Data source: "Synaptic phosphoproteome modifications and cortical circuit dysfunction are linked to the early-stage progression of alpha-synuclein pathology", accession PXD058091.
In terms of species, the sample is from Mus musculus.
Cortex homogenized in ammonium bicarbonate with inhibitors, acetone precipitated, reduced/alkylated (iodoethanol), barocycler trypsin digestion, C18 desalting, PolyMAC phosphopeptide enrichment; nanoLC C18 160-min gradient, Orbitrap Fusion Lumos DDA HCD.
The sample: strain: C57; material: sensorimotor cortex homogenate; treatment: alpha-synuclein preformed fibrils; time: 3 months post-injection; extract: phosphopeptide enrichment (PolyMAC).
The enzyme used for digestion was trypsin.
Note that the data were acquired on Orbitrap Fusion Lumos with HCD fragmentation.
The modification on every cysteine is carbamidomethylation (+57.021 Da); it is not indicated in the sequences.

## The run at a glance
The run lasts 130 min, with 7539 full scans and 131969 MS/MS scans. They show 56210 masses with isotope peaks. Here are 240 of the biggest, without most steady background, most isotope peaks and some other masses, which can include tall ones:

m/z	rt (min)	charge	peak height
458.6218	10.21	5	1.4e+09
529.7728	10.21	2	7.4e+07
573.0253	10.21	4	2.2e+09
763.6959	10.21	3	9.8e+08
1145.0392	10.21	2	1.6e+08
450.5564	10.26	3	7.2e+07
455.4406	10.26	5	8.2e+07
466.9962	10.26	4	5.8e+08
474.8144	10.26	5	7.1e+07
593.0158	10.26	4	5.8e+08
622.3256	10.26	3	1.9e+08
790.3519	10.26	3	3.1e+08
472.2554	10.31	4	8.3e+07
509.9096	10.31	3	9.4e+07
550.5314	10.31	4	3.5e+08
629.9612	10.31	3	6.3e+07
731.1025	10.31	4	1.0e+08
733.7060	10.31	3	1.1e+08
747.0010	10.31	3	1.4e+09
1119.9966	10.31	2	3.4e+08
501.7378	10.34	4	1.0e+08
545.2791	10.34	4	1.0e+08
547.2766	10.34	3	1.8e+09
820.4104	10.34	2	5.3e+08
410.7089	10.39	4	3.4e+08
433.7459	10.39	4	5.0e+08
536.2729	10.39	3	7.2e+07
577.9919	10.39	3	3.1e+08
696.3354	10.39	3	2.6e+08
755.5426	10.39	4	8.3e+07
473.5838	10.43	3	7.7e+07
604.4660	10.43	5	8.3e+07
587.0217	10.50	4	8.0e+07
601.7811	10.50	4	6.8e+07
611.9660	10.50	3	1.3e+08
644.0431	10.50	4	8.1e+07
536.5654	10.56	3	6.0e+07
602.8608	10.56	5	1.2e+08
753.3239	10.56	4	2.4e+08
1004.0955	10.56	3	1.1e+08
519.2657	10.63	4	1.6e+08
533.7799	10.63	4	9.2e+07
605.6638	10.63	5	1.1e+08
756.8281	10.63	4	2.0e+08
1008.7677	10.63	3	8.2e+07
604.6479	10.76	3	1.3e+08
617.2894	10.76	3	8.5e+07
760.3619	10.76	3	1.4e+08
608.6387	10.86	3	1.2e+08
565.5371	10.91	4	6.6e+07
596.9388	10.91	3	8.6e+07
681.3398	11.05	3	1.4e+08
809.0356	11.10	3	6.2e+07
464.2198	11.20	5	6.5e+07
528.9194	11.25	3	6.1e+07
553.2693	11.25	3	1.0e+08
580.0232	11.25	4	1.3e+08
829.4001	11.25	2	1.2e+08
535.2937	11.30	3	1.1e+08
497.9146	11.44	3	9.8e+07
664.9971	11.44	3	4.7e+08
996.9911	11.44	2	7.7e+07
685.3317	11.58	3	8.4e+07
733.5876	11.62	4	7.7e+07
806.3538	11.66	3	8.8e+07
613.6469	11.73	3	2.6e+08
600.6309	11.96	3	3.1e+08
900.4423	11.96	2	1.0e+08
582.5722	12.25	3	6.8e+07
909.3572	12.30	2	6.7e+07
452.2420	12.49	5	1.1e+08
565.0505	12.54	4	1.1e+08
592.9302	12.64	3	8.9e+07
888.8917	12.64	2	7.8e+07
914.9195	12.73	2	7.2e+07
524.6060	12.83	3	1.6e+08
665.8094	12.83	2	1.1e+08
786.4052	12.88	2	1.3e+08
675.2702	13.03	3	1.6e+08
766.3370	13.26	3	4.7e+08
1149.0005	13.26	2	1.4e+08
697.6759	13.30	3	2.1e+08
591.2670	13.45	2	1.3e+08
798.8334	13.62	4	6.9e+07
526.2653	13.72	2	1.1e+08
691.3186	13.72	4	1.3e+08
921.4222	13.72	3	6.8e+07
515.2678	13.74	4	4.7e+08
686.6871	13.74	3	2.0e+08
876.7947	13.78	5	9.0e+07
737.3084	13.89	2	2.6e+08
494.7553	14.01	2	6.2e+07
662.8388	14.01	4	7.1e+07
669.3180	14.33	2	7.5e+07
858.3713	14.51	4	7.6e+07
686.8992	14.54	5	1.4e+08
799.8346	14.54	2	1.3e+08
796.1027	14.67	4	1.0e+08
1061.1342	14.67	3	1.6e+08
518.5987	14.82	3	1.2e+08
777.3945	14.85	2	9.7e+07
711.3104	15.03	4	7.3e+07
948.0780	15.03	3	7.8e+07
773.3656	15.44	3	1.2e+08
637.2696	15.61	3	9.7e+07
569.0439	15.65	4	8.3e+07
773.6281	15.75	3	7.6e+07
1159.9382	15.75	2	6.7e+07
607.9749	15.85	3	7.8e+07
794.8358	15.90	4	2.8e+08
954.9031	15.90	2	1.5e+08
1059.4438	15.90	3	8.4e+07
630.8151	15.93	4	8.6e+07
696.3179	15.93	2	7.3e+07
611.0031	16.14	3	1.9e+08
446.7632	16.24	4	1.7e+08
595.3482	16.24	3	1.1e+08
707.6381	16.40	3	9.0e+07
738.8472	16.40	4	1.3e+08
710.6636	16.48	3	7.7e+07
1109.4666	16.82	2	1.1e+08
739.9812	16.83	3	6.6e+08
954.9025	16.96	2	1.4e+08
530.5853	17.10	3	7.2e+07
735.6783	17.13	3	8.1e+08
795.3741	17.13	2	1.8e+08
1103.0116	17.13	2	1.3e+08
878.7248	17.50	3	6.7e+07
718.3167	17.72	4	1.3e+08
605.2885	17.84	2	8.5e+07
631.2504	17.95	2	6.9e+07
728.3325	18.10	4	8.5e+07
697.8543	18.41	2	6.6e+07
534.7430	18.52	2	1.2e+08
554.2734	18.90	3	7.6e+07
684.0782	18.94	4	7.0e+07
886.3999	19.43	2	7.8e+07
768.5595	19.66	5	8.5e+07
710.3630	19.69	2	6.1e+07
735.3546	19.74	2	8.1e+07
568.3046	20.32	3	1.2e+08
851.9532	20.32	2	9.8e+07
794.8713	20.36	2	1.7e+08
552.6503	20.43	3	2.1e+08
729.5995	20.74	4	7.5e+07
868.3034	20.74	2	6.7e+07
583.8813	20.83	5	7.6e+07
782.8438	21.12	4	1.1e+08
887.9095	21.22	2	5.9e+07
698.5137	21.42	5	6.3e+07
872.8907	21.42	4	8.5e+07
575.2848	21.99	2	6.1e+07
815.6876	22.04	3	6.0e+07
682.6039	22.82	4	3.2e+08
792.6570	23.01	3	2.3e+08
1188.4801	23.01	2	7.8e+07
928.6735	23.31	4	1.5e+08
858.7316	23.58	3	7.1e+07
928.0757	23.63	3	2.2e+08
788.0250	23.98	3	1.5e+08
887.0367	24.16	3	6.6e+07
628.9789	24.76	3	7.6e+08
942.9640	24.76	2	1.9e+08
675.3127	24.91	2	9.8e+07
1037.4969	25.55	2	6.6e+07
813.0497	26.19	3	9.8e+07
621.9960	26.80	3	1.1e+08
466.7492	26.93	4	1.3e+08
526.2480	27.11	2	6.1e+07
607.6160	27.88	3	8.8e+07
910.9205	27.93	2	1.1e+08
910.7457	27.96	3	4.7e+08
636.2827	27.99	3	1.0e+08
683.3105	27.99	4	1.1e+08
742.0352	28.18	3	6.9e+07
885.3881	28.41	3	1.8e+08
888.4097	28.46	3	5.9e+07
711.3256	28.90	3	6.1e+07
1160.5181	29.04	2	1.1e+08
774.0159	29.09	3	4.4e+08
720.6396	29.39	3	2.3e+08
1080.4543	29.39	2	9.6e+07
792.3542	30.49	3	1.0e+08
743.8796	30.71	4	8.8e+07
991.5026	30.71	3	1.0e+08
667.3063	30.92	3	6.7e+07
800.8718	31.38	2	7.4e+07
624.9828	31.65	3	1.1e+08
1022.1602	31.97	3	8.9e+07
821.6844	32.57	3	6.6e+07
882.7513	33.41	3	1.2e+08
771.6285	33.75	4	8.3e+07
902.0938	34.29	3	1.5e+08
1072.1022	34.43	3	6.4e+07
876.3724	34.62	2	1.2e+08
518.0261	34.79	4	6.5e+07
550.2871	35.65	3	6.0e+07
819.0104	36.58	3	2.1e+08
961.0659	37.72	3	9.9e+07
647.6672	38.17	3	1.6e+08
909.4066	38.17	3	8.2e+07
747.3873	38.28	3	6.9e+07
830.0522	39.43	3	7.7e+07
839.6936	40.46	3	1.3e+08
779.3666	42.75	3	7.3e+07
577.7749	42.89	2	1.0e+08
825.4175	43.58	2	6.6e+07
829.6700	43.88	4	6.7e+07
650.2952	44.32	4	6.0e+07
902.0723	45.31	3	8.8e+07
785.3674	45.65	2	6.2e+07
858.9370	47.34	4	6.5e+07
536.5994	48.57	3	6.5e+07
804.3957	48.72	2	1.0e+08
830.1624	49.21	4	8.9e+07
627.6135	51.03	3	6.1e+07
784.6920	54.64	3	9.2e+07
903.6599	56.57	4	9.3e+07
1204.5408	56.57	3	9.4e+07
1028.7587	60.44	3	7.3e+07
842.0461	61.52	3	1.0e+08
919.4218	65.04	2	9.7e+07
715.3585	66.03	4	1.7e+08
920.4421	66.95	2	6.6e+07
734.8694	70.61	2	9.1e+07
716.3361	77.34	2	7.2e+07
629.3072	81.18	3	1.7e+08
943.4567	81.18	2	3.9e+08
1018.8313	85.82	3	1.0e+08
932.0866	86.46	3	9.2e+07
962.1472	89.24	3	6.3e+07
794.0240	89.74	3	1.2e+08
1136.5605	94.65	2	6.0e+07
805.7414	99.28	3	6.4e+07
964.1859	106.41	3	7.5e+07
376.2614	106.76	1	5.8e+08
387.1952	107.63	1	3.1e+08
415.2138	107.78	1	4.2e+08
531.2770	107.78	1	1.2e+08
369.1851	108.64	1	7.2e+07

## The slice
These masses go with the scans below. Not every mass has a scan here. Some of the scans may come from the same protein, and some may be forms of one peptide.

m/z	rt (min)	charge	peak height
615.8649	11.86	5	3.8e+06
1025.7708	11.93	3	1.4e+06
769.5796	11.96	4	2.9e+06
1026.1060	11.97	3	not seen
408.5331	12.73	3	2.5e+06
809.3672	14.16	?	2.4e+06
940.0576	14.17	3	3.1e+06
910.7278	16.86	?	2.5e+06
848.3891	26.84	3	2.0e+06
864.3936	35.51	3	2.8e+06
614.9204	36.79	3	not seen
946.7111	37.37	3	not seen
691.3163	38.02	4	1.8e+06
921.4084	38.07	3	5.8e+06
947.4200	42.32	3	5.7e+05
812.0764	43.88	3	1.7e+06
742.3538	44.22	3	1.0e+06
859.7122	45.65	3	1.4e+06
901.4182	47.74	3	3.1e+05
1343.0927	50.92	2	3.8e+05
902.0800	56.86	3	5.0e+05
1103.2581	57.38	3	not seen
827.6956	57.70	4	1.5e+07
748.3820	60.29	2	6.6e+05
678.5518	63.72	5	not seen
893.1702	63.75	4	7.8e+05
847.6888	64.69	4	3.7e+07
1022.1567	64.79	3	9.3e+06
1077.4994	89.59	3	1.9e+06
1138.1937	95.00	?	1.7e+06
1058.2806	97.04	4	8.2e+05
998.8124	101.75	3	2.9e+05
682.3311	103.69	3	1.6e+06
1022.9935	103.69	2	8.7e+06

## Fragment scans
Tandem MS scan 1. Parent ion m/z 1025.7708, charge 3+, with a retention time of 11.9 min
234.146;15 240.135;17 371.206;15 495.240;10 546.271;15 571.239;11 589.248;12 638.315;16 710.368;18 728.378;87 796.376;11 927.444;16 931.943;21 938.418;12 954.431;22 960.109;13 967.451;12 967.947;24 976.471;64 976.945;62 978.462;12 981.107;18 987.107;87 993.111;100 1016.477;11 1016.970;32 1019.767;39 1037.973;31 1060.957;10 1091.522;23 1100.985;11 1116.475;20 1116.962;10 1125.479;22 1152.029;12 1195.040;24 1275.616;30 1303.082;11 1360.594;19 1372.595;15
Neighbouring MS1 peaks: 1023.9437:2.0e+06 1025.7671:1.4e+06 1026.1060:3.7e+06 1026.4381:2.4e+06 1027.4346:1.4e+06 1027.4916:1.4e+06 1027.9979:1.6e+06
Putative peptide: EKDTDSTGS(+79.97)PDRDGMQPSPHEPPYHSK [80%] or EKDTDS(+79.97)TGSPDRDGMQPSPHEPPYHSK [15%]
From: SH3-containing GRB2-like protein 3-interacting protein 1 (Sgip1, Q8VD37)
Assigned peaks for the first candidate: y2 (234.146), b2-H2O (240.135), y3 (371.206), internal PPYH (495.240), y9++ (546.271), b5-H2O (571.239), b5 (589.248), y11++ (638.315), y6-H2O (710.368), y6 (728.378), y14++ (796.376), y16++ (931.943), y8-H2O (976.471), prec-H3PO4+++ (993.111), prec-H2O+++ (1019.767), y18++ (1037.973), b20-H3PO4++ (1060.957), y9 (1091.522), b21-H3PO4++ (1125.479), y22-H3PO4++ (1195.040), y11 (1275.616), y24-H3PO4++ (1303.082), y25-H3PO4++ (1360.594), b25-H3PO4++ (1372.595)

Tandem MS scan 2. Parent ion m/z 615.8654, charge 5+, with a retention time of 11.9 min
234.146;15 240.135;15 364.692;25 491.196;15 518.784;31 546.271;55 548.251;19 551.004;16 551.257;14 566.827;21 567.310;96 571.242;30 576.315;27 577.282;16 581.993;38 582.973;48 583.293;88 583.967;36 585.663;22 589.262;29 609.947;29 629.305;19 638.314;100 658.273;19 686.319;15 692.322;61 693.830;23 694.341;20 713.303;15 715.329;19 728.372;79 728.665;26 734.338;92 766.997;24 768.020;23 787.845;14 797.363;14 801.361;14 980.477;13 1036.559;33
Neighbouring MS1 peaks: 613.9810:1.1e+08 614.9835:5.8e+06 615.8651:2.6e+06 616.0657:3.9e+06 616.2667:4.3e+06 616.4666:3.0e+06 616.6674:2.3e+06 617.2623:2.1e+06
Putative peptide: EKDTDSTGS(+79.97)PDRDGMQPSPHEPPYHSK [40%] or EKDTDS(+79.97)TGSPDRDGMQPSPHEPPYHSK [5%] or EKDTDSTGSPDRDGMQPS(+79.97)PHEPPYHSK [5%]
From: SH3-containing GRB2-like protein 3-interacting protein 1 (Sgip1, Q8VD37), if the peptide is right
Assigned peaks for the first candidate: y2 (234.146), b2-H2O (240.135), y6++ (364.692), y9++ (546.271), internal PSPHE (548.251), b5-H2O (571.242), y11-H2O++ (629.305), y11++ (638.314), b6-H2O (658.273), y18+++ (692.322), y12-NH3++ (693.830), y6 (728.372), y20+++ (766.997)

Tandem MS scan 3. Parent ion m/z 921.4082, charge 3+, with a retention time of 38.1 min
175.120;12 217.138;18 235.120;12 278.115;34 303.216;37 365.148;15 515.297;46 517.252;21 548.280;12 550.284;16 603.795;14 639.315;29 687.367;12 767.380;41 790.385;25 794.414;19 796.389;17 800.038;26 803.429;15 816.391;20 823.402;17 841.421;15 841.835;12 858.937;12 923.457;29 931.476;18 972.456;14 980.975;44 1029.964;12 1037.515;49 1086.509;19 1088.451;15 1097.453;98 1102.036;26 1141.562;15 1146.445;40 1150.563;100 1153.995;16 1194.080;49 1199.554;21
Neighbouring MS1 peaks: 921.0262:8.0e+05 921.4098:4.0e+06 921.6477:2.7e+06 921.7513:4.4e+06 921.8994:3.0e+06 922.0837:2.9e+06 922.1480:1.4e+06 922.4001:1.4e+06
Putative peptide: YNSPELDEEGYS(+79.97)IRPEEPGSTKGK [75%] or YNSPELDEEGYSIRPEEPGS(+79.97)TKGK [10%] or YNSPELDEEGYSIRPEEPGST(+79.97)KGK [5%]
From: SH3-containing GRB2-like protein 3-interacting protein 1 (Sgip1, Q8VD37)
Assigned peaks for the first candidate: b2 (278.115), b3 (365.148), y15-H3PO4++ (794.414), y21+++ (800.038), y8 (803.429), y16-H3PO4++ (858.937), y17-H3PO4++ (923.457), y17++ (972.456), y18-H3PO4++ (980.975), y18++ (1029.964), y19-H3PO4++ (1037.515), y19++ (1086.509), y20-H3PO4++ (1102.036), y21-H3PO4++ (1150.563), y22-H3PO4++ (1194.080), y21++ (1199.554)

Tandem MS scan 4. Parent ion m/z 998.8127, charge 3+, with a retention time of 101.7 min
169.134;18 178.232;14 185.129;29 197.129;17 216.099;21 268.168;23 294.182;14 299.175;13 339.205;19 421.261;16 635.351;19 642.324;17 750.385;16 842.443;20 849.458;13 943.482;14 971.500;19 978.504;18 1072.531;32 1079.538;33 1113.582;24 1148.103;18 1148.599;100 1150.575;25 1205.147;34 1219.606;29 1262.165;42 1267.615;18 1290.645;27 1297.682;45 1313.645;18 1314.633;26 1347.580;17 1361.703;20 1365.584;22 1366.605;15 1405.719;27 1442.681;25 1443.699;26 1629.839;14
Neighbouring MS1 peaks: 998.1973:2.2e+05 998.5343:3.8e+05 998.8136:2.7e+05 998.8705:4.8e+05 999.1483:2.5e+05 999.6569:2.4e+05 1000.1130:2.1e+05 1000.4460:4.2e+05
Putative peptide: GPS(+79.97)PLTM(+15.99)GAQDTLPVAAAFTETVNAYFK isolated at M+1 [75%] or GPSPLT(+79.97)M(+15.99)GAQDTLPVAAAFTETVNAYFK isolated at M+1 [10%]
From: SH3-containing GRB2-like protein 3-interacting protein 1 (Sgip1, Q8VD37)
Assigned peaks for the first candidate: internal PVA (268.168), y2 (294.182), internal PVAA (339.205), y5 (642.324), y7 (842.443), y8 (971.500), y9 (1072.531), y10 (1219.606), b13-H3PO4 (1267.615), y11 (1290.645), b13-H2O (1347.580), b13 (1365.584)

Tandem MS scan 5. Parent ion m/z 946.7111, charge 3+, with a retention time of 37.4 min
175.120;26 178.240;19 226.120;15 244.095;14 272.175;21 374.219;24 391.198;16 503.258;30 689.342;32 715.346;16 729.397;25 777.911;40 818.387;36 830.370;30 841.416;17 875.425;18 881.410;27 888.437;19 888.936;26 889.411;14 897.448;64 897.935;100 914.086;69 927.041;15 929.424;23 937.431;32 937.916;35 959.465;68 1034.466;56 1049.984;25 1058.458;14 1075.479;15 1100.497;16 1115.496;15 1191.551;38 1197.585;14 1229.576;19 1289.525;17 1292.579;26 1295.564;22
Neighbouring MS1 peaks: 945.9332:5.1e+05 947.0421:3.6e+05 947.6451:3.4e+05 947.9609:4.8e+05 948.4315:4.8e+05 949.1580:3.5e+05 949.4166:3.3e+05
Putative peptide: AERETQDS(+79.97)GSGNDDGGFSEEWEAQR isolated at M+1 [45%] or AERETQDSGS(+79.97)GNDDGGFSEEWEAQR isolated at M+1 [45%]
From: Presenilin-1 (Psen1, P49769)
Assigned peaks for the first candidate: y1 (175.120), y3 (374.219), y4 (503.258), y5 (689.342), b6 (715.346), y6 (818.387), b7 (830.370), y7-H2O (929.424), y8 (1034.466), y11 (1295.564)

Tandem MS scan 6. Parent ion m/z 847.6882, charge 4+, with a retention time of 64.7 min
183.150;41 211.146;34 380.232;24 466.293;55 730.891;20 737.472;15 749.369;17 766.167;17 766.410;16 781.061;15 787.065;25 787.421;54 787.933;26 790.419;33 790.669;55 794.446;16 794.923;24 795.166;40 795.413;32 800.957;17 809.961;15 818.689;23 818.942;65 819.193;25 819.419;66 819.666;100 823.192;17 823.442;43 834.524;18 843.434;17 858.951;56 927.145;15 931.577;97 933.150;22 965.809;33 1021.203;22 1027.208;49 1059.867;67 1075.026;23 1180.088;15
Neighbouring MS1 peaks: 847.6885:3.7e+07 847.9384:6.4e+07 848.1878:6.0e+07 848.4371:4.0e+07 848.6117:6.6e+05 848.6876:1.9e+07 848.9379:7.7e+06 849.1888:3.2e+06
Putative peptide: LPPGKPGVGDVSRPFS(+79.97)PPIHSSS(+79.97)PPPIAPLAR [25%] or LPPGKPGVGDVSRPFS(+79.97)PPIHS(+79.97)SSPPPIAPLAR [20%]
From: SH3-containing GRB2-like protein 3-interacting protein 1 (Sgip1, Q8VD37), if the peptide is right
Assigned peaks for the first candidate: a2 (183.150), b2 (211.146), internal PPGK (380.232), y9++ (466.293), y7 (737.472), y16-H3PO4++ (809.961), y31++++ (819.419), y31++++ M+1 (819.666), prec-H3PO4++++ (823.192), prec-H3PO4++++ M+1 (823.442), y8 (834.524), prec-NH3++++ (843.434), y16++ (858.951), y9 (931.577), y27+++ (965.809), y30+++ (1059.867), b23-H3PO4++ (1180.088)

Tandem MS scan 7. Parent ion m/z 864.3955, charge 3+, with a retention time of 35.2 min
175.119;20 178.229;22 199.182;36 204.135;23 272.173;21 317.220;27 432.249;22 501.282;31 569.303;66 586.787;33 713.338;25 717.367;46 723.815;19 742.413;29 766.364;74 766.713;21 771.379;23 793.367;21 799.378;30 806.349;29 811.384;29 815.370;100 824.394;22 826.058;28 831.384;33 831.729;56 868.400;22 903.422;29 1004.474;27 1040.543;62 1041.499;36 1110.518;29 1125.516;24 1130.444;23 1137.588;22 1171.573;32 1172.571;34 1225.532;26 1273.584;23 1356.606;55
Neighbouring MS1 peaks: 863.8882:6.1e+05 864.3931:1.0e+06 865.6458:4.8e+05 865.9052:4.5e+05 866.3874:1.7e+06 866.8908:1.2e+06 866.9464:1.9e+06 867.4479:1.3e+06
Putative peptide: LLNS(+79.97)TNRDDEDTPPNSPNVDLGK [55%] or LLNSTNRDDEDT(+79.97)PPNSPNVDLGK [15%] or LLNST(+79.97)NRDDEDTPPNSPNVDLGK [15%]
From: FYVE, RhoGEF and PH domain-containing protein 1 (Fgd1, P52734)
Assigned peaks for the first candidate: a2 (199.182), y2 (204.135), y3 (317.220), y4 (432.249), y11++ (569.303), y7 (742.413), y15++ (799.378), prec-H3PO4+++ (831.729), y10 (1040.543), y11 (1137.588), b12-H3PO4 (1356.606)

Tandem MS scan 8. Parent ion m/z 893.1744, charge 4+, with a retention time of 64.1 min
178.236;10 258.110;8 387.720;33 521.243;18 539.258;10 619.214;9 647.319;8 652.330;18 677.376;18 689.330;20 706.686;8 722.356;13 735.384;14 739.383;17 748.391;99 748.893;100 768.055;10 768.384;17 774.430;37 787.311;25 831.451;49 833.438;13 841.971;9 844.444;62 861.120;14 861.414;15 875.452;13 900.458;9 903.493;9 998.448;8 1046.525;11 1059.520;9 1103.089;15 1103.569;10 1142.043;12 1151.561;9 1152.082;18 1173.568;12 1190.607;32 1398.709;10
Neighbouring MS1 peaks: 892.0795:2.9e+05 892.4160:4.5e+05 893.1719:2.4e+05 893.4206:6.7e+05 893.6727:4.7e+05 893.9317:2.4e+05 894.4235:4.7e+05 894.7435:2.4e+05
Putative peptide: EQVVT(+79.97)PPAASDIPADS(+79.97)PAPAPPGPTGSAGPPGPPGPR [70%] or EQVVTPPAAS(+79.97)DIPADS(+79.97)PAPAPPGPTGSAGPPGPPGPR [10%]
From: SH3-containing GRB2-like protein 3-interacting protein 1 (Sgip1, Q8VD37), if the peptide is right
Assigned peaks for the first candidate: b2 (258.110), y8++ (387.720), internal PADS(+79.97)PA (619.214), y7 (677.376), y17-H2O++ (739.383), y17++ (748.391), y17++ M+1 (748.893), y8 (774.430), y9 (831.451), b12-H3PO4 (1190.607), y16 (1398.709)

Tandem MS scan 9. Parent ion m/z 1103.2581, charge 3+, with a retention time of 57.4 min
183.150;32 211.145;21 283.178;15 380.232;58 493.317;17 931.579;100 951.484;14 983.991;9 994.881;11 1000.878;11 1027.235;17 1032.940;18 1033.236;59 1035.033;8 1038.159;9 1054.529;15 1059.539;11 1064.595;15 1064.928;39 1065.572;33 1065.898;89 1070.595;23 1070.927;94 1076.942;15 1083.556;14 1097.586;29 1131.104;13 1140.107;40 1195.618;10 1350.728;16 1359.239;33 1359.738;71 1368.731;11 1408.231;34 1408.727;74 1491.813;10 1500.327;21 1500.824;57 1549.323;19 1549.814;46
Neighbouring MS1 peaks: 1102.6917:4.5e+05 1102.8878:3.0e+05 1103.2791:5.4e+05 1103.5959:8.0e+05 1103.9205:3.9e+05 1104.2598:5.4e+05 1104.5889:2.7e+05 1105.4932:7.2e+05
Putative peptide: LPPGKPGVGDVSRPFSPPIHSSS(+79.97)PPPIAPLAR [30%] or LPPGKPGVGDVSRPFSPPIHS(+79.97)SSPPPIAPLAR [15%] or LPPGKPGVGDVSRPFSPPIHSS(+79.97)SPPPIAPLAR [5%] or LPPGKPGVGDVSRPFS(+79.97)PPIHSSSPPPIAPLAR [5%]
From: SH3-containing GRB2-like protein 3-interacting protein 1 (Sgip1, Q8VD37), if the peptide is right
Assigned peaks for the first candidate: a2 (183.150), b2 (211.145), internal PGK (283.178), internal PPGK (380.232), b5 (493.317), y9 (931.579), prec-H3PO4+++ (1070.595), prec-NH3+++ (1097.586), b23-H3PO4++ (1140.107), y22++ (1195.618), y27-H3PO4++ (1359.239), y27-H3PO4++ M+1 (1359.738), y27++ (1408.231), y27++ M+1 (1408.727), y30-H3PO4++ (1500.327), y30-H3PO4++ M+1 (1500.824), y30++ (1549.323), y30++ M+1 (1549.814)

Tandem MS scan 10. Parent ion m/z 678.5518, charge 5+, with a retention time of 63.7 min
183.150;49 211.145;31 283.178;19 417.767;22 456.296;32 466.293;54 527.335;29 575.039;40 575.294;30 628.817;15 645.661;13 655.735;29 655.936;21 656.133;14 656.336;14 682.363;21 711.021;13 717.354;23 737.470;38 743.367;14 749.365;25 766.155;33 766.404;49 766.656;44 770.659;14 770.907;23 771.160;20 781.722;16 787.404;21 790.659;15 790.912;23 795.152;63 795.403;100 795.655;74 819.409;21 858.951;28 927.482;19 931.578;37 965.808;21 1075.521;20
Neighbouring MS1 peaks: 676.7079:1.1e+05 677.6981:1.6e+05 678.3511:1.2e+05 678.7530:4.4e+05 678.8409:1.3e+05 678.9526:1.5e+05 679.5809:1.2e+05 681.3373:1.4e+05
Putative peptide: LPPGKPGVGDVSRPFS(+79.97)PPIHSSS(+79.97)PPPIAPLAR isolated at M+1 [40%] or LPPGKPGVGDVSRPFS(+79.97)PPIHS(+79.97)SSPPPIAPLAR isolated at M+1 [25%] or LPPGKPGVGDVS(+79.97)RPFSPPIHSSS(+79.97)PPPIAPLAR isolated at M+1 [10%] or LPPGKPGVGDVSRPFS(+79.97)PPIHSS(+79.97)SPPPIAPLAR isolated at M+1 [5%]
From: SH3-containing GRB2-like protein 3-interacting protein 1 (Sgip1, Q8VD37), if the peptide is right
Assigned peaks for the first candidate: a2 (183.150), b2 (211.145), internal PGK (283.178), y8++ (417.767), y4 (456.296), y9++ (466.293), y5 (527.335), y31^5 (655.735), y31^5 M+1 (655.936), y31^5 M+2 (656.133), y31^5 M+3 (656.336), y7 (737.470), y16++ (858.951), y9 (931.578), y27+++ (965.808)

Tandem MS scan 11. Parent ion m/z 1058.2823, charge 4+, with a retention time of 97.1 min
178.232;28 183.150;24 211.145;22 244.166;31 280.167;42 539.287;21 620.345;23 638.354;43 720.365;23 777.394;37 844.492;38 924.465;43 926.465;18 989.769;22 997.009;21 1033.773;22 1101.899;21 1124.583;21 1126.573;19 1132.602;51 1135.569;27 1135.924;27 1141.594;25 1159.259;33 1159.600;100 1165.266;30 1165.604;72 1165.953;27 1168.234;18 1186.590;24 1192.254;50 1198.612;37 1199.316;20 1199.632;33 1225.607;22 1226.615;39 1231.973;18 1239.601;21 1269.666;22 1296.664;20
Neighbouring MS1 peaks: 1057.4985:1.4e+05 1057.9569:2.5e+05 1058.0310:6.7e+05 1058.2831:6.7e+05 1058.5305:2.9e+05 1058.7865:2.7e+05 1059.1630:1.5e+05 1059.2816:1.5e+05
Putative peptide: TGS(+79.97)PLTVATGNDQAATEAKIEKLPSISDLDSIFGPVLS(+79.97)PK isolated at M+2 [30%] or T(+79.97)GSPLTVATGNDQAATEAKIEKLPSISDLDSIFGPVLS(+79.97)PK isolated at M+2 [10%] or TGSPLT(+79.97)VATGNDQAATEAKIEKLPSISDLDSIFGPVLS(+79.97)PK isolated at M+2 [5%]
From: SH3-containing GRB2-like protein 3-interacting protein 1 (Sgip1, Q8VD37), if the peptide is right
Assigned peaks for the first candidate: y2 (244.166), b6-H3PO4 (539.287), b7-H3PO4 (638.354), y6 (720.365), y7 (777.394), y8 (924.465), y17++ (926.465), y10 (1124.583), y21-NH3++ (1159.600), y11 (1239.601)

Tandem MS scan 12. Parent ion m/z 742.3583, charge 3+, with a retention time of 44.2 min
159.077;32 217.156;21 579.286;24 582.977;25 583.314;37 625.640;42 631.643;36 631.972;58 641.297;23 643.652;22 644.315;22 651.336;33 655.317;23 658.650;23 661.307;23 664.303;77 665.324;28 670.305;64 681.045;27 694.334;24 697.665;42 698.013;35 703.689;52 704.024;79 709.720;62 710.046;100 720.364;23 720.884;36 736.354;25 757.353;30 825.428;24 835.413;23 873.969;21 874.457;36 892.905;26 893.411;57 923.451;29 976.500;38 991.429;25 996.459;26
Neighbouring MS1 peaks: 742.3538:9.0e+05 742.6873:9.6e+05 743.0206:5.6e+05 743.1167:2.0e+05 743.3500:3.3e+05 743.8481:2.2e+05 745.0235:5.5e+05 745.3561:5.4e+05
Putative peptide: SASS(+79.97)LNHTILAGVHSNDHSVV [35%] or SAS(+79.97)SLNHTILAGVHSNDHSVV [30%] or SASSLNHT(+79.97)ILAGVHSNDHSVV [20%] or S(+79.97)ASSLNHTILAGVHSNDHSVV [5%]
From: Lysophosphatidic acid receptor 1 (Lpar1, P61793)
Assigned peaks for the first candidate: b2 (159.077), y2 (217.156), prec-H2O+++ (736.354), y7 (757.353), b17++ (892.905), b9 (991.429)

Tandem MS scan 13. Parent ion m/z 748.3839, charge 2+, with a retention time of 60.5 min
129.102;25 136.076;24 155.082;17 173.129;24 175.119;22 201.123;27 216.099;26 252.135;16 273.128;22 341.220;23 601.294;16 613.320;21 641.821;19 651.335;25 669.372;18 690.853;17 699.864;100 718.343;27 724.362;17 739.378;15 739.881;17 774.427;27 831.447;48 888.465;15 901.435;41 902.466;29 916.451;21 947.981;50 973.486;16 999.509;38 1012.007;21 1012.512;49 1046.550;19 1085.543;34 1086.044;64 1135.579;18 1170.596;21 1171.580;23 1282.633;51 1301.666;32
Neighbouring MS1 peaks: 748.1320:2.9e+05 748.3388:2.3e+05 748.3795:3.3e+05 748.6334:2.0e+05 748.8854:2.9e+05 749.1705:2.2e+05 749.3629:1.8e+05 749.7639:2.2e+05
Putative peptide: PPGPTGSAGPPGPPGPR [90%]
From: SH3-containing GRB2-like protein 3-interacting protein 1 (Sgip1, Q8VD37)
Assigned peaks: y1 (175.119), internal GSA (216.099), b3 (252.135), y15++ (651.335), y16-H2O++ (690.853), y16++ (699.864), prec-H2O++ (739.378), prec-NH3++ (739.881), y8 (774.427), y9 (831.447), a11 (888.465), b11 (916.451), b12 (973.486), y12 (1046.550), y15 (1301.666)

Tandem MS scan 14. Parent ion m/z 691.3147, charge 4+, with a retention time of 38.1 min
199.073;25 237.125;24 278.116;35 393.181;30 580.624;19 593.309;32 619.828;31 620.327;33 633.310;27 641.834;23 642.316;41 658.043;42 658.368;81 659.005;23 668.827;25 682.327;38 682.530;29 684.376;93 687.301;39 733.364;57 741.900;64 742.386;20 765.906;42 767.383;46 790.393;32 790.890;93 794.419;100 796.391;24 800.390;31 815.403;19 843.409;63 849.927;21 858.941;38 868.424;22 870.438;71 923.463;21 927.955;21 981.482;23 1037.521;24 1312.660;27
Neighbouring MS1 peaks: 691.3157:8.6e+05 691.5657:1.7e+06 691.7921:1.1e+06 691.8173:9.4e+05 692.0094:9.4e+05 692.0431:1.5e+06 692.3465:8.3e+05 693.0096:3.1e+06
Putative peptide: YNSPELDEEGYS(+79.97)IRPEEPGSTKGK [40%] or YNSPELDEEGYSIRPEEPGS(+79.97)TKGK [35%] or YNSPELDEEGYSIRPEEPGST(+79.97)KGK [15%]
From: SH3-containing GRB2-like protein 3-interacting protein 1 (Sgip1, Q8VD37)
Assigned peaks for the first candidate: b2 (278.116), y11++ (593.309), y13-H3PO4++ (684.376), b6-NH3 (687.301), y13++ (733.364), y14-H3PO4++ (765.906), y15-H3PO4++ (794.419), y15++ (843.409), y16-H3PO4++ (858.941), y17-H3PO4++ (923.463), y19-H3PO4++ (1037.521)

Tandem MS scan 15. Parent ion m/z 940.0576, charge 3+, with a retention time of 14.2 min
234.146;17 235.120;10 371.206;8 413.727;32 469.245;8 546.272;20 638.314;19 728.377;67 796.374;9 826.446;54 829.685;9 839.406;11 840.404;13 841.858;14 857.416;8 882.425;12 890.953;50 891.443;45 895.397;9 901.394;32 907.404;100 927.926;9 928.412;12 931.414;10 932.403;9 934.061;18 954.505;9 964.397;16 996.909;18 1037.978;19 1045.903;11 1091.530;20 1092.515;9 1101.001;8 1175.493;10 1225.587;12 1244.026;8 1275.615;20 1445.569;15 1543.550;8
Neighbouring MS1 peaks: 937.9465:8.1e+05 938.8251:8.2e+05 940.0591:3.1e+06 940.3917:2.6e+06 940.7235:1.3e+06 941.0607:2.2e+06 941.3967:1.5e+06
Putative peptide: DTDSTGS(+79.97)PDRDGMQPSPHEPPYHSK [80%]
From: SH3-containing GRB2-like protein 3-interacting protein 1 (Sgip1, Q8VD37), if the peptide is right
Assigned peaks: y2 (234.146), internal PH (235.120), y3 (371.206), y9++ (546.272), y11++ (638.314), y6 (728.377), y14++ (796.374), y22+++ (829.685), y7-H2O (839.406), y7-NH3 (840.404), y7 (857.416), prec-H3PO4+++ (907.404), prec-H2O+++ (934.061), b19-H3PO4++ (996.909), y18++ (1037.978), b19++ (1045.903), y9 (1091.530), y20-H3PO4++ (1101.001), b22-H3PO4++ (1175.493), y22++ (1244.026), y11 (1275.615), b14-H3PO4 (1445.569), b14 (1543.550)

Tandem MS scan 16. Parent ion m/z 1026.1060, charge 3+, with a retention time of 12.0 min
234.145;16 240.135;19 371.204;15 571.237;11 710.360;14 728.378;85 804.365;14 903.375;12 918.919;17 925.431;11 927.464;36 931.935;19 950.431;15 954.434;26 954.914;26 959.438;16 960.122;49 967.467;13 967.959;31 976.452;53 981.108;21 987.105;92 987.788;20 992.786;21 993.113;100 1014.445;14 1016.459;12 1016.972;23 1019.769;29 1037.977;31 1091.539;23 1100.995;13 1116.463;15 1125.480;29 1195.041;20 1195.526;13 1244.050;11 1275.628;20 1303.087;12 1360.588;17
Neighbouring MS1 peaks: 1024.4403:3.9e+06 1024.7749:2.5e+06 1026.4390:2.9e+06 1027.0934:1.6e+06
Putative peptide: EKDTDSTGS(+79.97)PDRDGMQPSPHEPPYHSK isolated at M+1 [85%]
From: SH3-containing GRB2-like protein 3-interacting protein 1 (Sgip1, Q8VD37)
Assigned peaks: y2 (234.145), b2-H2O (240.135), y3 (371.204), b5-H2O (571.237), y6-H2O (710.360), y6 (728.378), b9-H3PO4 (903.375), y16++ (931.935), y8-H2O (976.452), prec-H3PO4+++ (993.113), prec-H2O+++ (1019.769), y18++ (1037.977), y9 (1091.539), y20-H3PO4++ (1100.995), b21-H3PO4++ (1125.480), y22-H3PO4++ (1195.041), y11 (1275.628), y24-H3PO4++ (1303.087), y25-H3PO4++ (1360.588)

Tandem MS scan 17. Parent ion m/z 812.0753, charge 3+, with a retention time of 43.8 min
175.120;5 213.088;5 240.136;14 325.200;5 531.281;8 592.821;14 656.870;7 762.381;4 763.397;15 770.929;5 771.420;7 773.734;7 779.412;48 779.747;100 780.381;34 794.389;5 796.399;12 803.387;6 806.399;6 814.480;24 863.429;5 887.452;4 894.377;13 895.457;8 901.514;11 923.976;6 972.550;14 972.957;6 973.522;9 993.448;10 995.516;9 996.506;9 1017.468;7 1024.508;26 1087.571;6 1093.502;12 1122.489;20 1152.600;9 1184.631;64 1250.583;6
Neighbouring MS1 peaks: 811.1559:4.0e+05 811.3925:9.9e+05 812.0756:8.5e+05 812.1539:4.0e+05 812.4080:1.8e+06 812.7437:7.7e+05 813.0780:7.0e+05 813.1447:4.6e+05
Putative peptide: RVS(+79.97)QDLDVEKPDASPTSLQLR [99%]
From: SAM and SH3 domain-containing protein 1 (Sash1, P59808)
Assigned peaks: y1 (175.120), internal PD (213.088), b3-H3PO4 (325.200), y11++ (592.821), y12++ (656.870), y14++ (770.929), prec-H3PO4+++ (779.412), prec-H3PO4+++ M+1 (779.747), b7-H3PO4 (796.399), prec-NH3+++ (806.399), y7 (814.480), b7 (894.377), b8-H3PO4 (895.457), y8 (901.514), y9 (972.550), b8 (993.448), b9-H3PO4 (1024.508), y10 (1087.571), b9 (1122.489), b10-H3PO4 (1152.600), y11 (1184.631), b10 (1250.583)

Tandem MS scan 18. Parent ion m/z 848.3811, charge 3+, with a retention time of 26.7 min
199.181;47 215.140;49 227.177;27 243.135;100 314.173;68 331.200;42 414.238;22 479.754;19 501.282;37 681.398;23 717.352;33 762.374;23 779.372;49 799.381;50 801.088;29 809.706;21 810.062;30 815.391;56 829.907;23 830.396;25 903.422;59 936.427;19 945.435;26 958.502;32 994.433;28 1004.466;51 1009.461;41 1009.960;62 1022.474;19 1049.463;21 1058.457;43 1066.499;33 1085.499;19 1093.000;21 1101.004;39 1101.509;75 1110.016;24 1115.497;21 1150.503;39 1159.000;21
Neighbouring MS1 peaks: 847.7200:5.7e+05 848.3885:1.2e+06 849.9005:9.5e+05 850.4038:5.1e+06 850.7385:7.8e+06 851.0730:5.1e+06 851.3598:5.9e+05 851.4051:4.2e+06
Putative peptide: LEAIEDDSGRETDSSSAPAVT(+79.97)PSK isolated at M+1 [90%]
From: Ubiquitin carboxyl-terminal hydrolase 14 (Usp14, Q9JMA1)
Assigned peaks: a2 (215.140), b2 (243.135), b3 (314.173), y3 (331.200), y4-H3PO4 (414.238), y7-H3PO4 (681.398), y7 (779.372), prec-H3PO4+++ (815.391), y17-H3PO4++ (829.907), y20-H3PO4++ (1009.461), y20-H3PO4++ M+1 (1009.960), y20++ (1058.457), y22-H3PO4++ (1101.509), y22++ (1150.503)

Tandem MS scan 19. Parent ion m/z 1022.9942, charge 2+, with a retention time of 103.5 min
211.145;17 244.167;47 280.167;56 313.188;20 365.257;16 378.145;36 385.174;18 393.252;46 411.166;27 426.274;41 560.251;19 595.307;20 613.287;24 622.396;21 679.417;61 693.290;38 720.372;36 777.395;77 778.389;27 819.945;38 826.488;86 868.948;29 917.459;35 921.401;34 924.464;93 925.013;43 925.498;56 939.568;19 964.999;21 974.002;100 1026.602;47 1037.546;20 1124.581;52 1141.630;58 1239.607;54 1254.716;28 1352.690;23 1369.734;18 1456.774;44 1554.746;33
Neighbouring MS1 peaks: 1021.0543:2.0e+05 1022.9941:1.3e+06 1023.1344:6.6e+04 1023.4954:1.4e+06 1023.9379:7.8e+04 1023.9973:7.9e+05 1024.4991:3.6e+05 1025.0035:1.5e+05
Putative peptide: LPS(+79.97)ISDLDSIFGPVLS(+79.97)PK [99%]
From: SH3-containing GRB2-like protein 3-interacting protein 1 (Sgip1, Q8VD37)
Assigned peaks: b2 (211.145), y2 (244.167), b3-H3PO4 (280.167), y3-H3PO4 (313.188), b3 (378.145), b4-H3PO4 (393.252), y3 (411.166), y4-H3PO4 (426.274), b5-H2O (560.251), b6-H3PO4 (595.307), y6-H3PO4 (622.396), y7-H3PO4 (679.417), b6 (693.290), y6 (720.372), y7 (777.395), y8-H3PO4 (826.488), y17-H3PO4++ (917.459), b8 (921.401), y8 (924.464), y9-H3PO4 (939.568), prec-H3PO4++ (974.002), y10-H3PO4 (1026.602), y9 (1037.546), y10 (1124.581), y11-H3PO4 (1141.630), y11 (1239.607), y12-H3PO4 (1254.716), y12 (1352.690), y13-H3PO4 (1369.734), y14-H3PO4 (1456.774), y14 (1554.746)

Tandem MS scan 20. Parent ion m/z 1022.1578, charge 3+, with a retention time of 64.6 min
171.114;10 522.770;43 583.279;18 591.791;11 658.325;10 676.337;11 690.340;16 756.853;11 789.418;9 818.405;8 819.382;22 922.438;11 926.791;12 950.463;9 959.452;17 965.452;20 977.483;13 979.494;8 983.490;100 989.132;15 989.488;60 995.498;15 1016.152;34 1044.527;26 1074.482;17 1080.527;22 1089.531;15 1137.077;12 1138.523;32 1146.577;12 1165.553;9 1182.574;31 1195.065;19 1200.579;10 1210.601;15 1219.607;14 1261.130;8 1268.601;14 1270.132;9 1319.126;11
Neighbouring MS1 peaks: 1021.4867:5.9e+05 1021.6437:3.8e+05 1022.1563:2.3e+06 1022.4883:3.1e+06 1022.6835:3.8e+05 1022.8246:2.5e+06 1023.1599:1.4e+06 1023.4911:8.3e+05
Putative peptide: VAEQTFIKDDYLETLSS(+79.97)PKECGLGQR [75%] or VAEQTFIKDDYLETLS(+79.97)SPKECGLGQR [10%] or VAEQTFIKDDYLET(+79.97)LSSPKECGLGQR [10%]
From: SH3-containing GRB2-like protein 3-interacting protein 1 (Sgip1, Q8VD37)
Assigned peaks for the first candidate: b2 (171.114), y9++ (522.770), b6-H2O (658.325), b6 (676.337), y6 (690.340), y13++ (756.853), b7 (789.418), b14-H2O++ (818.405), y7 (819.382), y23+++ (922.438), y16++ (959.452), y24+++ (965.452), y25+++ (989.132), prec-H3PO4+++ (989.488), prec-H2O+++ (1016.152), y9 (1044.527), y18++ (1074.482), y19-H3PO4++ (1089.531), y19++ (1138.523), y20++ (1195.065), y11-H3PO4 (1200.579), y21-H3PO4++ (1219.607), y21++ (1268.601), y22-H3PO4++ (1270.132), y22++ (1319.126)

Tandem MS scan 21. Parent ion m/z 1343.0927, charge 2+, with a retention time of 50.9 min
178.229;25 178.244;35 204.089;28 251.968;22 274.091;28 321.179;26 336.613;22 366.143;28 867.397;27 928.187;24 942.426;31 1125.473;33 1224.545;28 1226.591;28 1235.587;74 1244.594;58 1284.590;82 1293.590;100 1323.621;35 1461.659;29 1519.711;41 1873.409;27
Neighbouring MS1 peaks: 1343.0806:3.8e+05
Putative peptide: KGSIS(+79.97)STQDT(+79.97)PVVVEEDCSLASSK isolated at M+1 [15%] or KGSISS(+79.97)TQDT(+79.97)PVVVEEDCSLASSK isolated at M+1 [15%] or KGS(+79.97)ISSTQDT(+79.97)PVVVEEDCSLASSK isolated at M+1 [15%] or KGSISST(+79.97)QDT(+79.97)PVVVEEDCSLASSK isolated at M+1 [10%]
From: Membrane-associated phosphatidylinositol transfer protein 3 (Pitpnm3, Q3UHE1), if the peptide is right
Assigned peaks for the first candidate: y3 (321.179), y8 (867.397), y10 (1125.473), y11 (1224.545), prec-H3PO4++ (1293.590), y12 (1323.621), y14 (1519.711)

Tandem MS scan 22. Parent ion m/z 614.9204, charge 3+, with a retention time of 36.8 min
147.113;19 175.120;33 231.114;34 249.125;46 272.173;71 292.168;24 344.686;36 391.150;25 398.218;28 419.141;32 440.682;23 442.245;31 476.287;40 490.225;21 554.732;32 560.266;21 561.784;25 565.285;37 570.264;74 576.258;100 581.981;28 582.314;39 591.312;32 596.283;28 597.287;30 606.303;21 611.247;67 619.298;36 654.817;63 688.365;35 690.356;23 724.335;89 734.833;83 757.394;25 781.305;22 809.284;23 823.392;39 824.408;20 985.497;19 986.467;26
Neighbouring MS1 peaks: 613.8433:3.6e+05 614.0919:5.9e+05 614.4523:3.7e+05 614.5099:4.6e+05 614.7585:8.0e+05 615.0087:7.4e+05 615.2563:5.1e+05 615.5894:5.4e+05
Putative peptide: EFCADHDIS(+79.97)PDTSLR [99%]
From: MKIAA3013 protein (Scaf11, Q6ZPE9)
Assigned peaks: y1 (175.120), a2 (249.125), y6++ (344.686), b3-H2O (419.141), y4 (476.287), y10-H3PO4++ (561.784), y5 (591.312), y11-H3PO4++ (619.298), y12-H3PO4++ (654.817), y6 (688.365), y13-H3PO4++ (734.833), y7-H3PO4 (757.394), y9-H3PO4 (985.497)

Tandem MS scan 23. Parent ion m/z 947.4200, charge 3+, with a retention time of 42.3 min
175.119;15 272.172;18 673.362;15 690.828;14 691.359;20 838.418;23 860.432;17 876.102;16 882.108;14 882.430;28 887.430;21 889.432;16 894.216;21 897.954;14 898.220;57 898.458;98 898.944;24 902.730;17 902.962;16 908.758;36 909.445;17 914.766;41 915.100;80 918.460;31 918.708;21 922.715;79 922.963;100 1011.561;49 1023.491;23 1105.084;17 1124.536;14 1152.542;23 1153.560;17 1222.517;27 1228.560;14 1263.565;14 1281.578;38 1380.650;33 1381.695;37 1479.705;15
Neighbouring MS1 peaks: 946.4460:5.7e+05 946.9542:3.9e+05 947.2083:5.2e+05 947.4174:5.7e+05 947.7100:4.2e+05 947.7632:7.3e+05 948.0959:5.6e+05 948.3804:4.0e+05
Putative peptide: KGSIS(+79.97)STQDT(+79.97)PVVVEEDCSLASSKR [15%] or KGS(+79.97)ISSTQDT(+79.97)PVVVEEDCSLASSKR [15%] or KGSISS(+79.97)TQDT(+79.97)PVVVEEDCSLASSKR [15%] or KGSIS(+79.97)S(+79.97)TQDTPVVVEEDCSLASSKR [10%]
From: Membrane-associated phosphatidylinositol transfer protein 3 (Pitpnm3, Q3UHE1), if the peptide is right
Assigned peaks for the first candidate: y1 (175.119), y12++ (690.828), y15++ (838.418), prec-H3PO4+++ (914.766), prec-H3PO4+++ M+1 (915.100), y9 (1023.491), y10 (1152.542), b12-H3PO4 (1263.565), y11 (1281.578), y12 (1380.650), y13 (1479.705)

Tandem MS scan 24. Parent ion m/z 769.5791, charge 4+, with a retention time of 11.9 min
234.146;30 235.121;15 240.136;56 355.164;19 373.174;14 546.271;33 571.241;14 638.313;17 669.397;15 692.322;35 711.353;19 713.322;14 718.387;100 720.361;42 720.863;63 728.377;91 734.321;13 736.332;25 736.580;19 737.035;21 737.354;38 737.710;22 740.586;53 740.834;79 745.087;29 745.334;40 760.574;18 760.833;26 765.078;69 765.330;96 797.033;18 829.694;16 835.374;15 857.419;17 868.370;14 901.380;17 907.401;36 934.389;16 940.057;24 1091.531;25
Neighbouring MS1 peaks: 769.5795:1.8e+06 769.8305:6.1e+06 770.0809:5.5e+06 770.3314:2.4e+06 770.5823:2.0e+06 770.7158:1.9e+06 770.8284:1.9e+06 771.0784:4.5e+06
Putative peptide: EKDTDSTGS(+79.97)PDRDGMQPSPHEPPYHSK [65%] or EKDTDS(+79.97)TGSPDRDGMQPSPHEPPYHSK [15%]
From: SH3-containing GRB2-like protein 3-interacting protein 1 (Sgip1, Q8VD37), if the peptide is right
Assigned peaks for the first candidate: y2 (234.146), internal PH (235.121), b2-H2O (240.136), b3-H2O (355.164), b3 (373.174), y9++ (546.271), b5-H2O (571.241), y11++ (638.313), y18+++ (692.322), y6-NH3 (711.353), y6 (728.377), prec-H3PO4++++ (745.087), prec-H3PO4++++ M+1 (745.334), prec-H2O++++ (765.078), prec-NH3++++ (765.330), y22+++ (829.694), y7 (857.419), y25+++ (940.057), y9 (1091.531)

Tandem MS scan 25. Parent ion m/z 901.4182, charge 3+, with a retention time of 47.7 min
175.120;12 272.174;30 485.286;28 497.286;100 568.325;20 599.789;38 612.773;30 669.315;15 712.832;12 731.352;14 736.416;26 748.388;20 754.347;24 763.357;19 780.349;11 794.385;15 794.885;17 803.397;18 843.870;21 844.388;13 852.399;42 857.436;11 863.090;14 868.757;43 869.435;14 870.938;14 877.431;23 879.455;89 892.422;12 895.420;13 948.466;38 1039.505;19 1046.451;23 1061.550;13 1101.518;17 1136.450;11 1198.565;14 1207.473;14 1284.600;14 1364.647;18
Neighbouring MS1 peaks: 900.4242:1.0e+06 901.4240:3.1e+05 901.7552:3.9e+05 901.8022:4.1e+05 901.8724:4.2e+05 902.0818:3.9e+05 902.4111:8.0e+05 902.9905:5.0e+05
Putative peptide: TPSELHNDNFSLSTIAEGS(+79.97)HPNVR [90%]
From: Chondroitin sulfate proteoglycan 5 (Cspg5, Q71M36)
Assigned peaks: y1 (175.120), y4 (485.286), b11-H2O++ (612.773), b12-H2O++ (669.315), b13-H2O++ (712.832), y7-H3PO4 (748.388), b14-H2O++ (763.357), prec-H3PO4+++ (868.757), y8-H3PO4 (877.431), prec-H2O+++ (895.420), y9-H3PO4 (948.466), y9 (1046.451), y10-H3PO4 (1061.550)

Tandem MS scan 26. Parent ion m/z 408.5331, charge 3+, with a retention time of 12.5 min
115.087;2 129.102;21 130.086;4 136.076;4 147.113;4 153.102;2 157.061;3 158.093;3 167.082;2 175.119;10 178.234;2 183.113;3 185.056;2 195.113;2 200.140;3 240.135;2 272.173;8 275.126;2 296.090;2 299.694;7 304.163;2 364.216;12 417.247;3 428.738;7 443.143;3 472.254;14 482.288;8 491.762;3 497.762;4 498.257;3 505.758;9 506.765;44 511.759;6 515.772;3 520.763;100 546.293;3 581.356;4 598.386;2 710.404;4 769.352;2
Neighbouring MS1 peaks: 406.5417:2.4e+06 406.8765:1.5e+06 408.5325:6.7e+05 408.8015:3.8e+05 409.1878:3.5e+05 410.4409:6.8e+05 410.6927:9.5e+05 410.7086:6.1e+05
Putative peptide: LS(+79.97)SEEVARPR [98%]
From: SH3-containing GRB2-like protein 3-interacting protein 1 (Sgip1, Q8VD37)
Assigned peaks: y1-NH3 (158.093), y1 (175.119), b2-H3PO4 (183.113), y2 (272.173), y5++ (299.694), y6++ (364.216), y7++ (428.738), y8++ (472.254), y4-NH3 (482.288), y9-H3PO4++ (506.765), y5-NH3 (581.356), y5 (598.386), y6-NH3 (710.404)

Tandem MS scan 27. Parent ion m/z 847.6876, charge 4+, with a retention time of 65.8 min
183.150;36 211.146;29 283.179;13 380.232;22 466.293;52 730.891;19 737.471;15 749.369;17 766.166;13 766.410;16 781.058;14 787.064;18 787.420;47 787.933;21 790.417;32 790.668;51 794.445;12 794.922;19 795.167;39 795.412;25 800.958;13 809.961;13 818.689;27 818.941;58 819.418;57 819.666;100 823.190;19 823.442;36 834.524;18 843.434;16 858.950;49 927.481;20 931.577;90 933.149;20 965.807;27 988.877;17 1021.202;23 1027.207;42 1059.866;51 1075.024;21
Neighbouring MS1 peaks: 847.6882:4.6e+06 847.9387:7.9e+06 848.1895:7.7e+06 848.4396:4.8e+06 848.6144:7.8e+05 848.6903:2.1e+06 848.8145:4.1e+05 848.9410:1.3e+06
Putative peptide: LPPGKPGVGDVSRPFS(+79.97)PPIHSSS(+79.97)PPPIAPLAR [30%] or LPPGKPGVGDVSRPFS(+79.97)PPIHS(+79.97)SSPPPIAPLAR [15%] or LPPGKPGVGDVSRPFS(+79.97)PPIHSS(+79.97)SPPPIAPLAR [5%]
From: SH3-containing GRB2-like protein 3-interacting protein 1 (Sgip1, Q8VD37), if the peptide is right
Assigned peaks for the first candidate: a2 (183.150), b2 (211.146), internal PGK (283.179), internal PPGK (380.232), y9++ (466.293), y7 (737.471), y16-H3PO4++ (809.961), y31++++ (819.418), y31++++ M+1 (819.666), prec-H3PO4++++ (823.190), prec-H3PO4++++ M+1 (823.442), y8 (834.524), prec-NH3++++ (843.434), y16++ (858.950), y9 (931.577), y27+++ (965.807), y30+++ (1059.866)

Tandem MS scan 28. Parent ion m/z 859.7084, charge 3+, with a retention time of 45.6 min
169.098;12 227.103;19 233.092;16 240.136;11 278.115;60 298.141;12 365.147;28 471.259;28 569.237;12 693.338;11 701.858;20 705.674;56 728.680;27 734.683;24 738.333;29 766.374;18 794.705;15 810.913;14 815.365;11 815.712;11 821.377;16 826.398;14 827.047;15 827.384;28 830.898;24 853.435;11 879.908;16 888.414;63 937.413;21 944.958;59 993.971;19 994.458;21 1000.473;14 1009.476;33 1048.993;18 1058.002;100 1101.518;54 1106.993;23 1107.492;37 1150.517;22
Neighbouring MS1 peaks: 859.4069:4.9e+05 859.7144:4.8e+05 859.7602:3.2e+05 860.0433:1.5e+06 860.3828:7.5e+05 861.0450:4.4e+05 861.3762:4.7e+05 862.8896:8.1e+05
Putative peptide: YNSPELDEEGYSIRPEEPGS(+79.97)TK [55%] or YNSPELDEEGYSIRPEEPGST(+79.97)K [35%]
From: SH3-containing GRB2-like protein 3-interacting protein 1 (Sgip1, Q8VD37)
Assigned peaks for the first candidate: internal PE (227.103), b2 (278.115), b3 (365.147), y5-H3PO4 (471.259), y5 (569.237), y13-H3PO4++ (701.858), y19+++ (738.333), y14-H3PO4++ (766.374), y14++ (815.365), y8-H3PO4 (826.398), prec-H3PO4+++ (827.047), b14++ (827.384), y15-H3PO4++ (830.898), y16-H3PO4++ (888.414), y16++ (937.413), y17-H3PO4++ (944.958), y18-H3PO4++ (1009.476), y19-H3PO4++ (1058.002), y20-H3PO4++ (1101.518), y19++ (1106.993), y19++ M+1 (1107.492), y20++ (1150.517)

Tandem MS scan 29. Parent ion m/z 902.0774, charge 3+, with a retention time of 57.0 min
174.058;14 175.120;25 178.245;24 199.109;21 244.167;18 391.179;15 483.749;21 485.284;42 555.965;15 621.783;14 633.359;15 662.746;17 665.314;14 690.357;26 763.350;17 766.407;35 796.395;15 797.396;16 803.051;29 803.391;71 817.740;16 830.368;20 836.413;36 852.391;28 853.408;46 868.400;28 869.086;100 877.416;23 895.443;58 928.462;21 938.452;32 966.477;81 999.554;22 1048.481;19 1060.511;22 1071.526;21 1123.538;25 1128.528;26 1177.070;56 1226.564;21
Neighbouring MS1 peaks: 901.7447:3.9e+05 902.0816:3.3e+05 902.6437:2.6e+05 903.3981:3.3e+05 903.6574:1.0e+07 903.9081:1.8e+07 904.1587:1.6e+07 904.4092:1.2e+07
Putative peptide: TPSELHN(+0.98)DNFSLS(+79.97)TIAEGSHPNVR isolated at M+1 [25%] or TPSELHNDN(+0.98)FSLS(+79.97)TIAEGSHPNVR isolated at M+1 [20%] or TPSELHNDNFSLS(+79.97)TIAEGSHPNVR isolated at M+2 [15%] or TPSELHNDNFS(+79.97)LSTIAEGSHPNVR isolated at M+2 [10%]
From: Chondroitin sulfate proteoglycan 5 (Cspg5, Q71M36), if the peptide is right
Assigned peaks for the first candidate: y1 (175.120), b2 (199.109), y9++ (483.749), y4 (485.284), b6 (665.314), y7 (766.407), prec-H3PO4+++ (869.086), y8-H2O (877.416), y8 (895.443), y9 (966.477)

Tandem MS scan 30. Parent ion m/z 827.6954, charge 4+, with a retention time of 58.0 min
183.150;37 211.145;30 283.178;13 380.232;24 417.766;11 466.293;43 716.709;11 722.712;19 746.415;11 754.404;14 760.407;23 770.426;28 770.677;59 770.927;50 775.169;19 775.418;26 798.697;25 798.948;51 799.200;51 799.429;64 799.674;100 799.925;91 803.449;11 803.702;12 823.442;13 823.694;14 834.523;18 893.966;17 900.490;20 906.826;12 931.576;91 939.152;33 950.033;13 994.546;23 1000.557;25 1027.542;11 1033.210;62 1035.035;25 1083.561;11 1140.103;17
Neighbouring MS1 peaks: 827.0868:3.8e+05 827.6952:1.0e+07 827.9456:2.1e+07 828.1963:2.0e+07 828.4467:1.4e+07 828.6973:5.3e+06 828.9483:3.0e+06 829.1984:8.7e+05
Putative peptide: LPPGKPGVGDVSRPFSPPIHSSS(+79.97)PPPIAPLAR [30%] or LPPGKPGVGDVSRPFSPPIHS(+79.97)SSPPPIAPLAR [15%] or LPPGKPGVGDVSRPFS(+79.97)PPIHSSSPPPIAPLAR [5%]
From: SH3-containing GRB2-like protein 3-interacting protein 1 (Sgip1, Q8VD37), if the peptide is right
Assigned peaks for the first candidate: a2 (183.150), b2 (211.145), internal PGK (283.178), internal PPGK (380.232), y8++ (417.766), y9++ (466.293), prec-NH3++++ (823.442), prec-NH3++++ M+1 (823.694), y8 (834.523), y9 (931.576), y27+++ (939.152), b19++ (950.033), b11-NH3 (1000.557), y30+++ (1033.210), b23-H3PO4++ (1140.103)

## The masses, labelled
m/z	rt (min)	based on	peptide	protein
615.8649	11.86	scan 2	EKDTDSTGS(+79.97)PDRDGMQPSPHEPPYHSK (only a guess)	Sgip1, if the peptide is right
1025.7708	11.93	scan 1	EKDTDSTGS(+79.97)PDRDGMQPSPHEPPYHSK (site uncertain)	Sgip1
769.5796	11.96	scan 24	EKDTDSTGS(+79.97)PDRDGMQPSPHEPPYHSK (uncertain)	Sgip1, if the peptide is right
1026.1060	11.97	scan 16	EKDTDSTGS(+79.97)PDRDGMQPSPHEPPYHSK isolated at M+1	Sgip1
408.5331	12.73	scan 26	LS(+79.97)SEEVARPR	Sgip1
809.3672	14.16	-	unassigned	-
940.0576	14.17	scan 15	DTDSTGS(+79.97)PDRDGMQPSPHEPPYHSK (uncertain)	Sgip1, if the peptide is right
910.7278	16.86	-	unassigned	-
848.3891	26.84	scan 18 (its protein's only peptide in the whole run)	LEAIEDDSGRETDSSSAPAVT(+79.97)PSK isolated at M+1	Usp14 (rests on one peptide)
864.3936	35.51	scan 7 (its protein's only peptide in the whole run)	LLNS(+79.97)TNRDDEDTPPNSPNVDLGK (site uncertain)	Fgd1 (rests on one peptide)
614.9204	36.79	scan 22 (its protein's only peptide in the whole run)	EFCADHDIS(+79.97)PDTSLR	Scaf11 (rests on one peptide)
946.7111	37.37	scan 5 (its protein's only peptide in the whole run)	AERETQDS(+79.97)GSGNDDGGFSEEWEAQR isolated at M+1 (site uncertain)	Psen1 (rests on one peptide)
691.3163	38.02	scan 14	YNSPELDEEGYS(+79.97)IRPEEPGSTKGK (site uncertain)	Sgip1
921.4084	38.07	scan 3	YNSPELDEEGYS(+79.97)IRPEEPGSTKGK (site uncertain)	Sgip1
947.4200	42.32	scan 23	KGSIS(+79.97)STQDT(+79.97)PVVVEEDCSLASSKR (only a guess)	Pitpnm3, if the peptide is right
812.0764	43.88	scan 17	RVS(+79.97)QDLDVEKPDASPTSLQLR	Sash1
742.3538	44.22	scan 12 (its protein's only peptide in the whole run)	SASS(+79.97)LNHTILAGVHSNDHSVV (site uncertain)	Lpar1 (rests on one peptide)
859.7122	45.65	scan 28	YNSPELDEEGYSIRPEEPGS(+79.97)TK (site uncertain)	Sgip1
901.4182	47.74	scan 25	TPSELHNDNFSLSTIAEGS(+79.97)HPNVR	Cspg5
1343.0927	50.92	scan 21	KGSIS(+79.97)STQDT(+79.97)PVVVEEDCSLASSK isolated at M+1 (only a guess)	Pitpnm3, if the peptide is right
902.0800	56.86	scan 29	TPSELHN(+0.98)DNFSLS(+79.97)TIAEGSHPNVR isolated at M+1 (only a guess)	Cspg5, if the peptide is right
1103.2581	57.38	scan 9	LPPGKPGVGDVSRPFSPPIHSSS(+79.97)PPPIAPLAR (only a guess)	Sgip1, if the peptide is right
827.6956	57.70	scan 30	LPPGKPGVGDVSRPFSPPIHSSS(+79.97)PPPIAPLAR (only a guess)	Sgip1, if the peptide is right
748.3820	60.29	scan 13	PPGPTGSAGPPGPPGPR	Sgip1
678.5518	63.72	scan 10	LPPGKPGVGDVSRPFS(+79.97)PPIHSSS(+79.97)PPPIAPLAR isolated at M+1 (only a guess)	Sgip1, if the peptide is right
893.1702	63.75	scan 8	EQVVT(+79.97)PPAASDIPADS(+79.97)PAPAPPGPTGSAGPPGPPGPR (uncertain)	Sgip1, if the peptide is right
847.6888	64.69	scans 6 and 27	LPPGKPGVGDVSRPFS(+79.97)PPIHSSS(+79.97)PPPIAPLAR (only a guess)	Sgip1, if the peptide is right
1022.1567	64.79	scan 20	VAEQTFIKDDYLETLSS(+79.97)PKECGLGQR (site uncertain)	Sgip1
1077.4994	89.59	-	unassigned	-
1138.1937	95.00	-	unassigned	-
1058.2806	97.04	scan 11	TGS(+79.97)PLTVATGNDQAATEAKIEKLPSISDLDSIFGPVLS(+79.97)PK isolated at M+2 (only a guess)	Sgip1, if the peptide is right
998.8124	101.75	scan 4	GPS(+79.97)PLTM(+15.99)GAQDTLPVAAAFTETVNAYFK isolated at M+1 (site uncertain)	Sgip1
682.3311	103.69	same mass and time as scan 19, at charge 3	LPS(+79.97)ISDLDSIFGPVLS(+79.97)PK	Sgip1
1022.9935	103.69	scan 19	LPS(+79.97)ISDLDSIFGPVLS(+79.97)PK	Sgip1

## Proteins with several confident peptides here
- Scans 1, 3, 4, 13, 14, 16, 19, 20, 26 and 28: 8 peptides of SH3-containing GRB2-like protein 3-interacting protein 1 (Sgip1, Q8VD37). These scans cover residues 19-45, 76-99, 168-177, 285-302, 351-367, 382-407 and 526-553 of its 806 residues. Scans 2, 6, 8, 9, 10, 11, 15, 24, 27 and 30 may belong here too.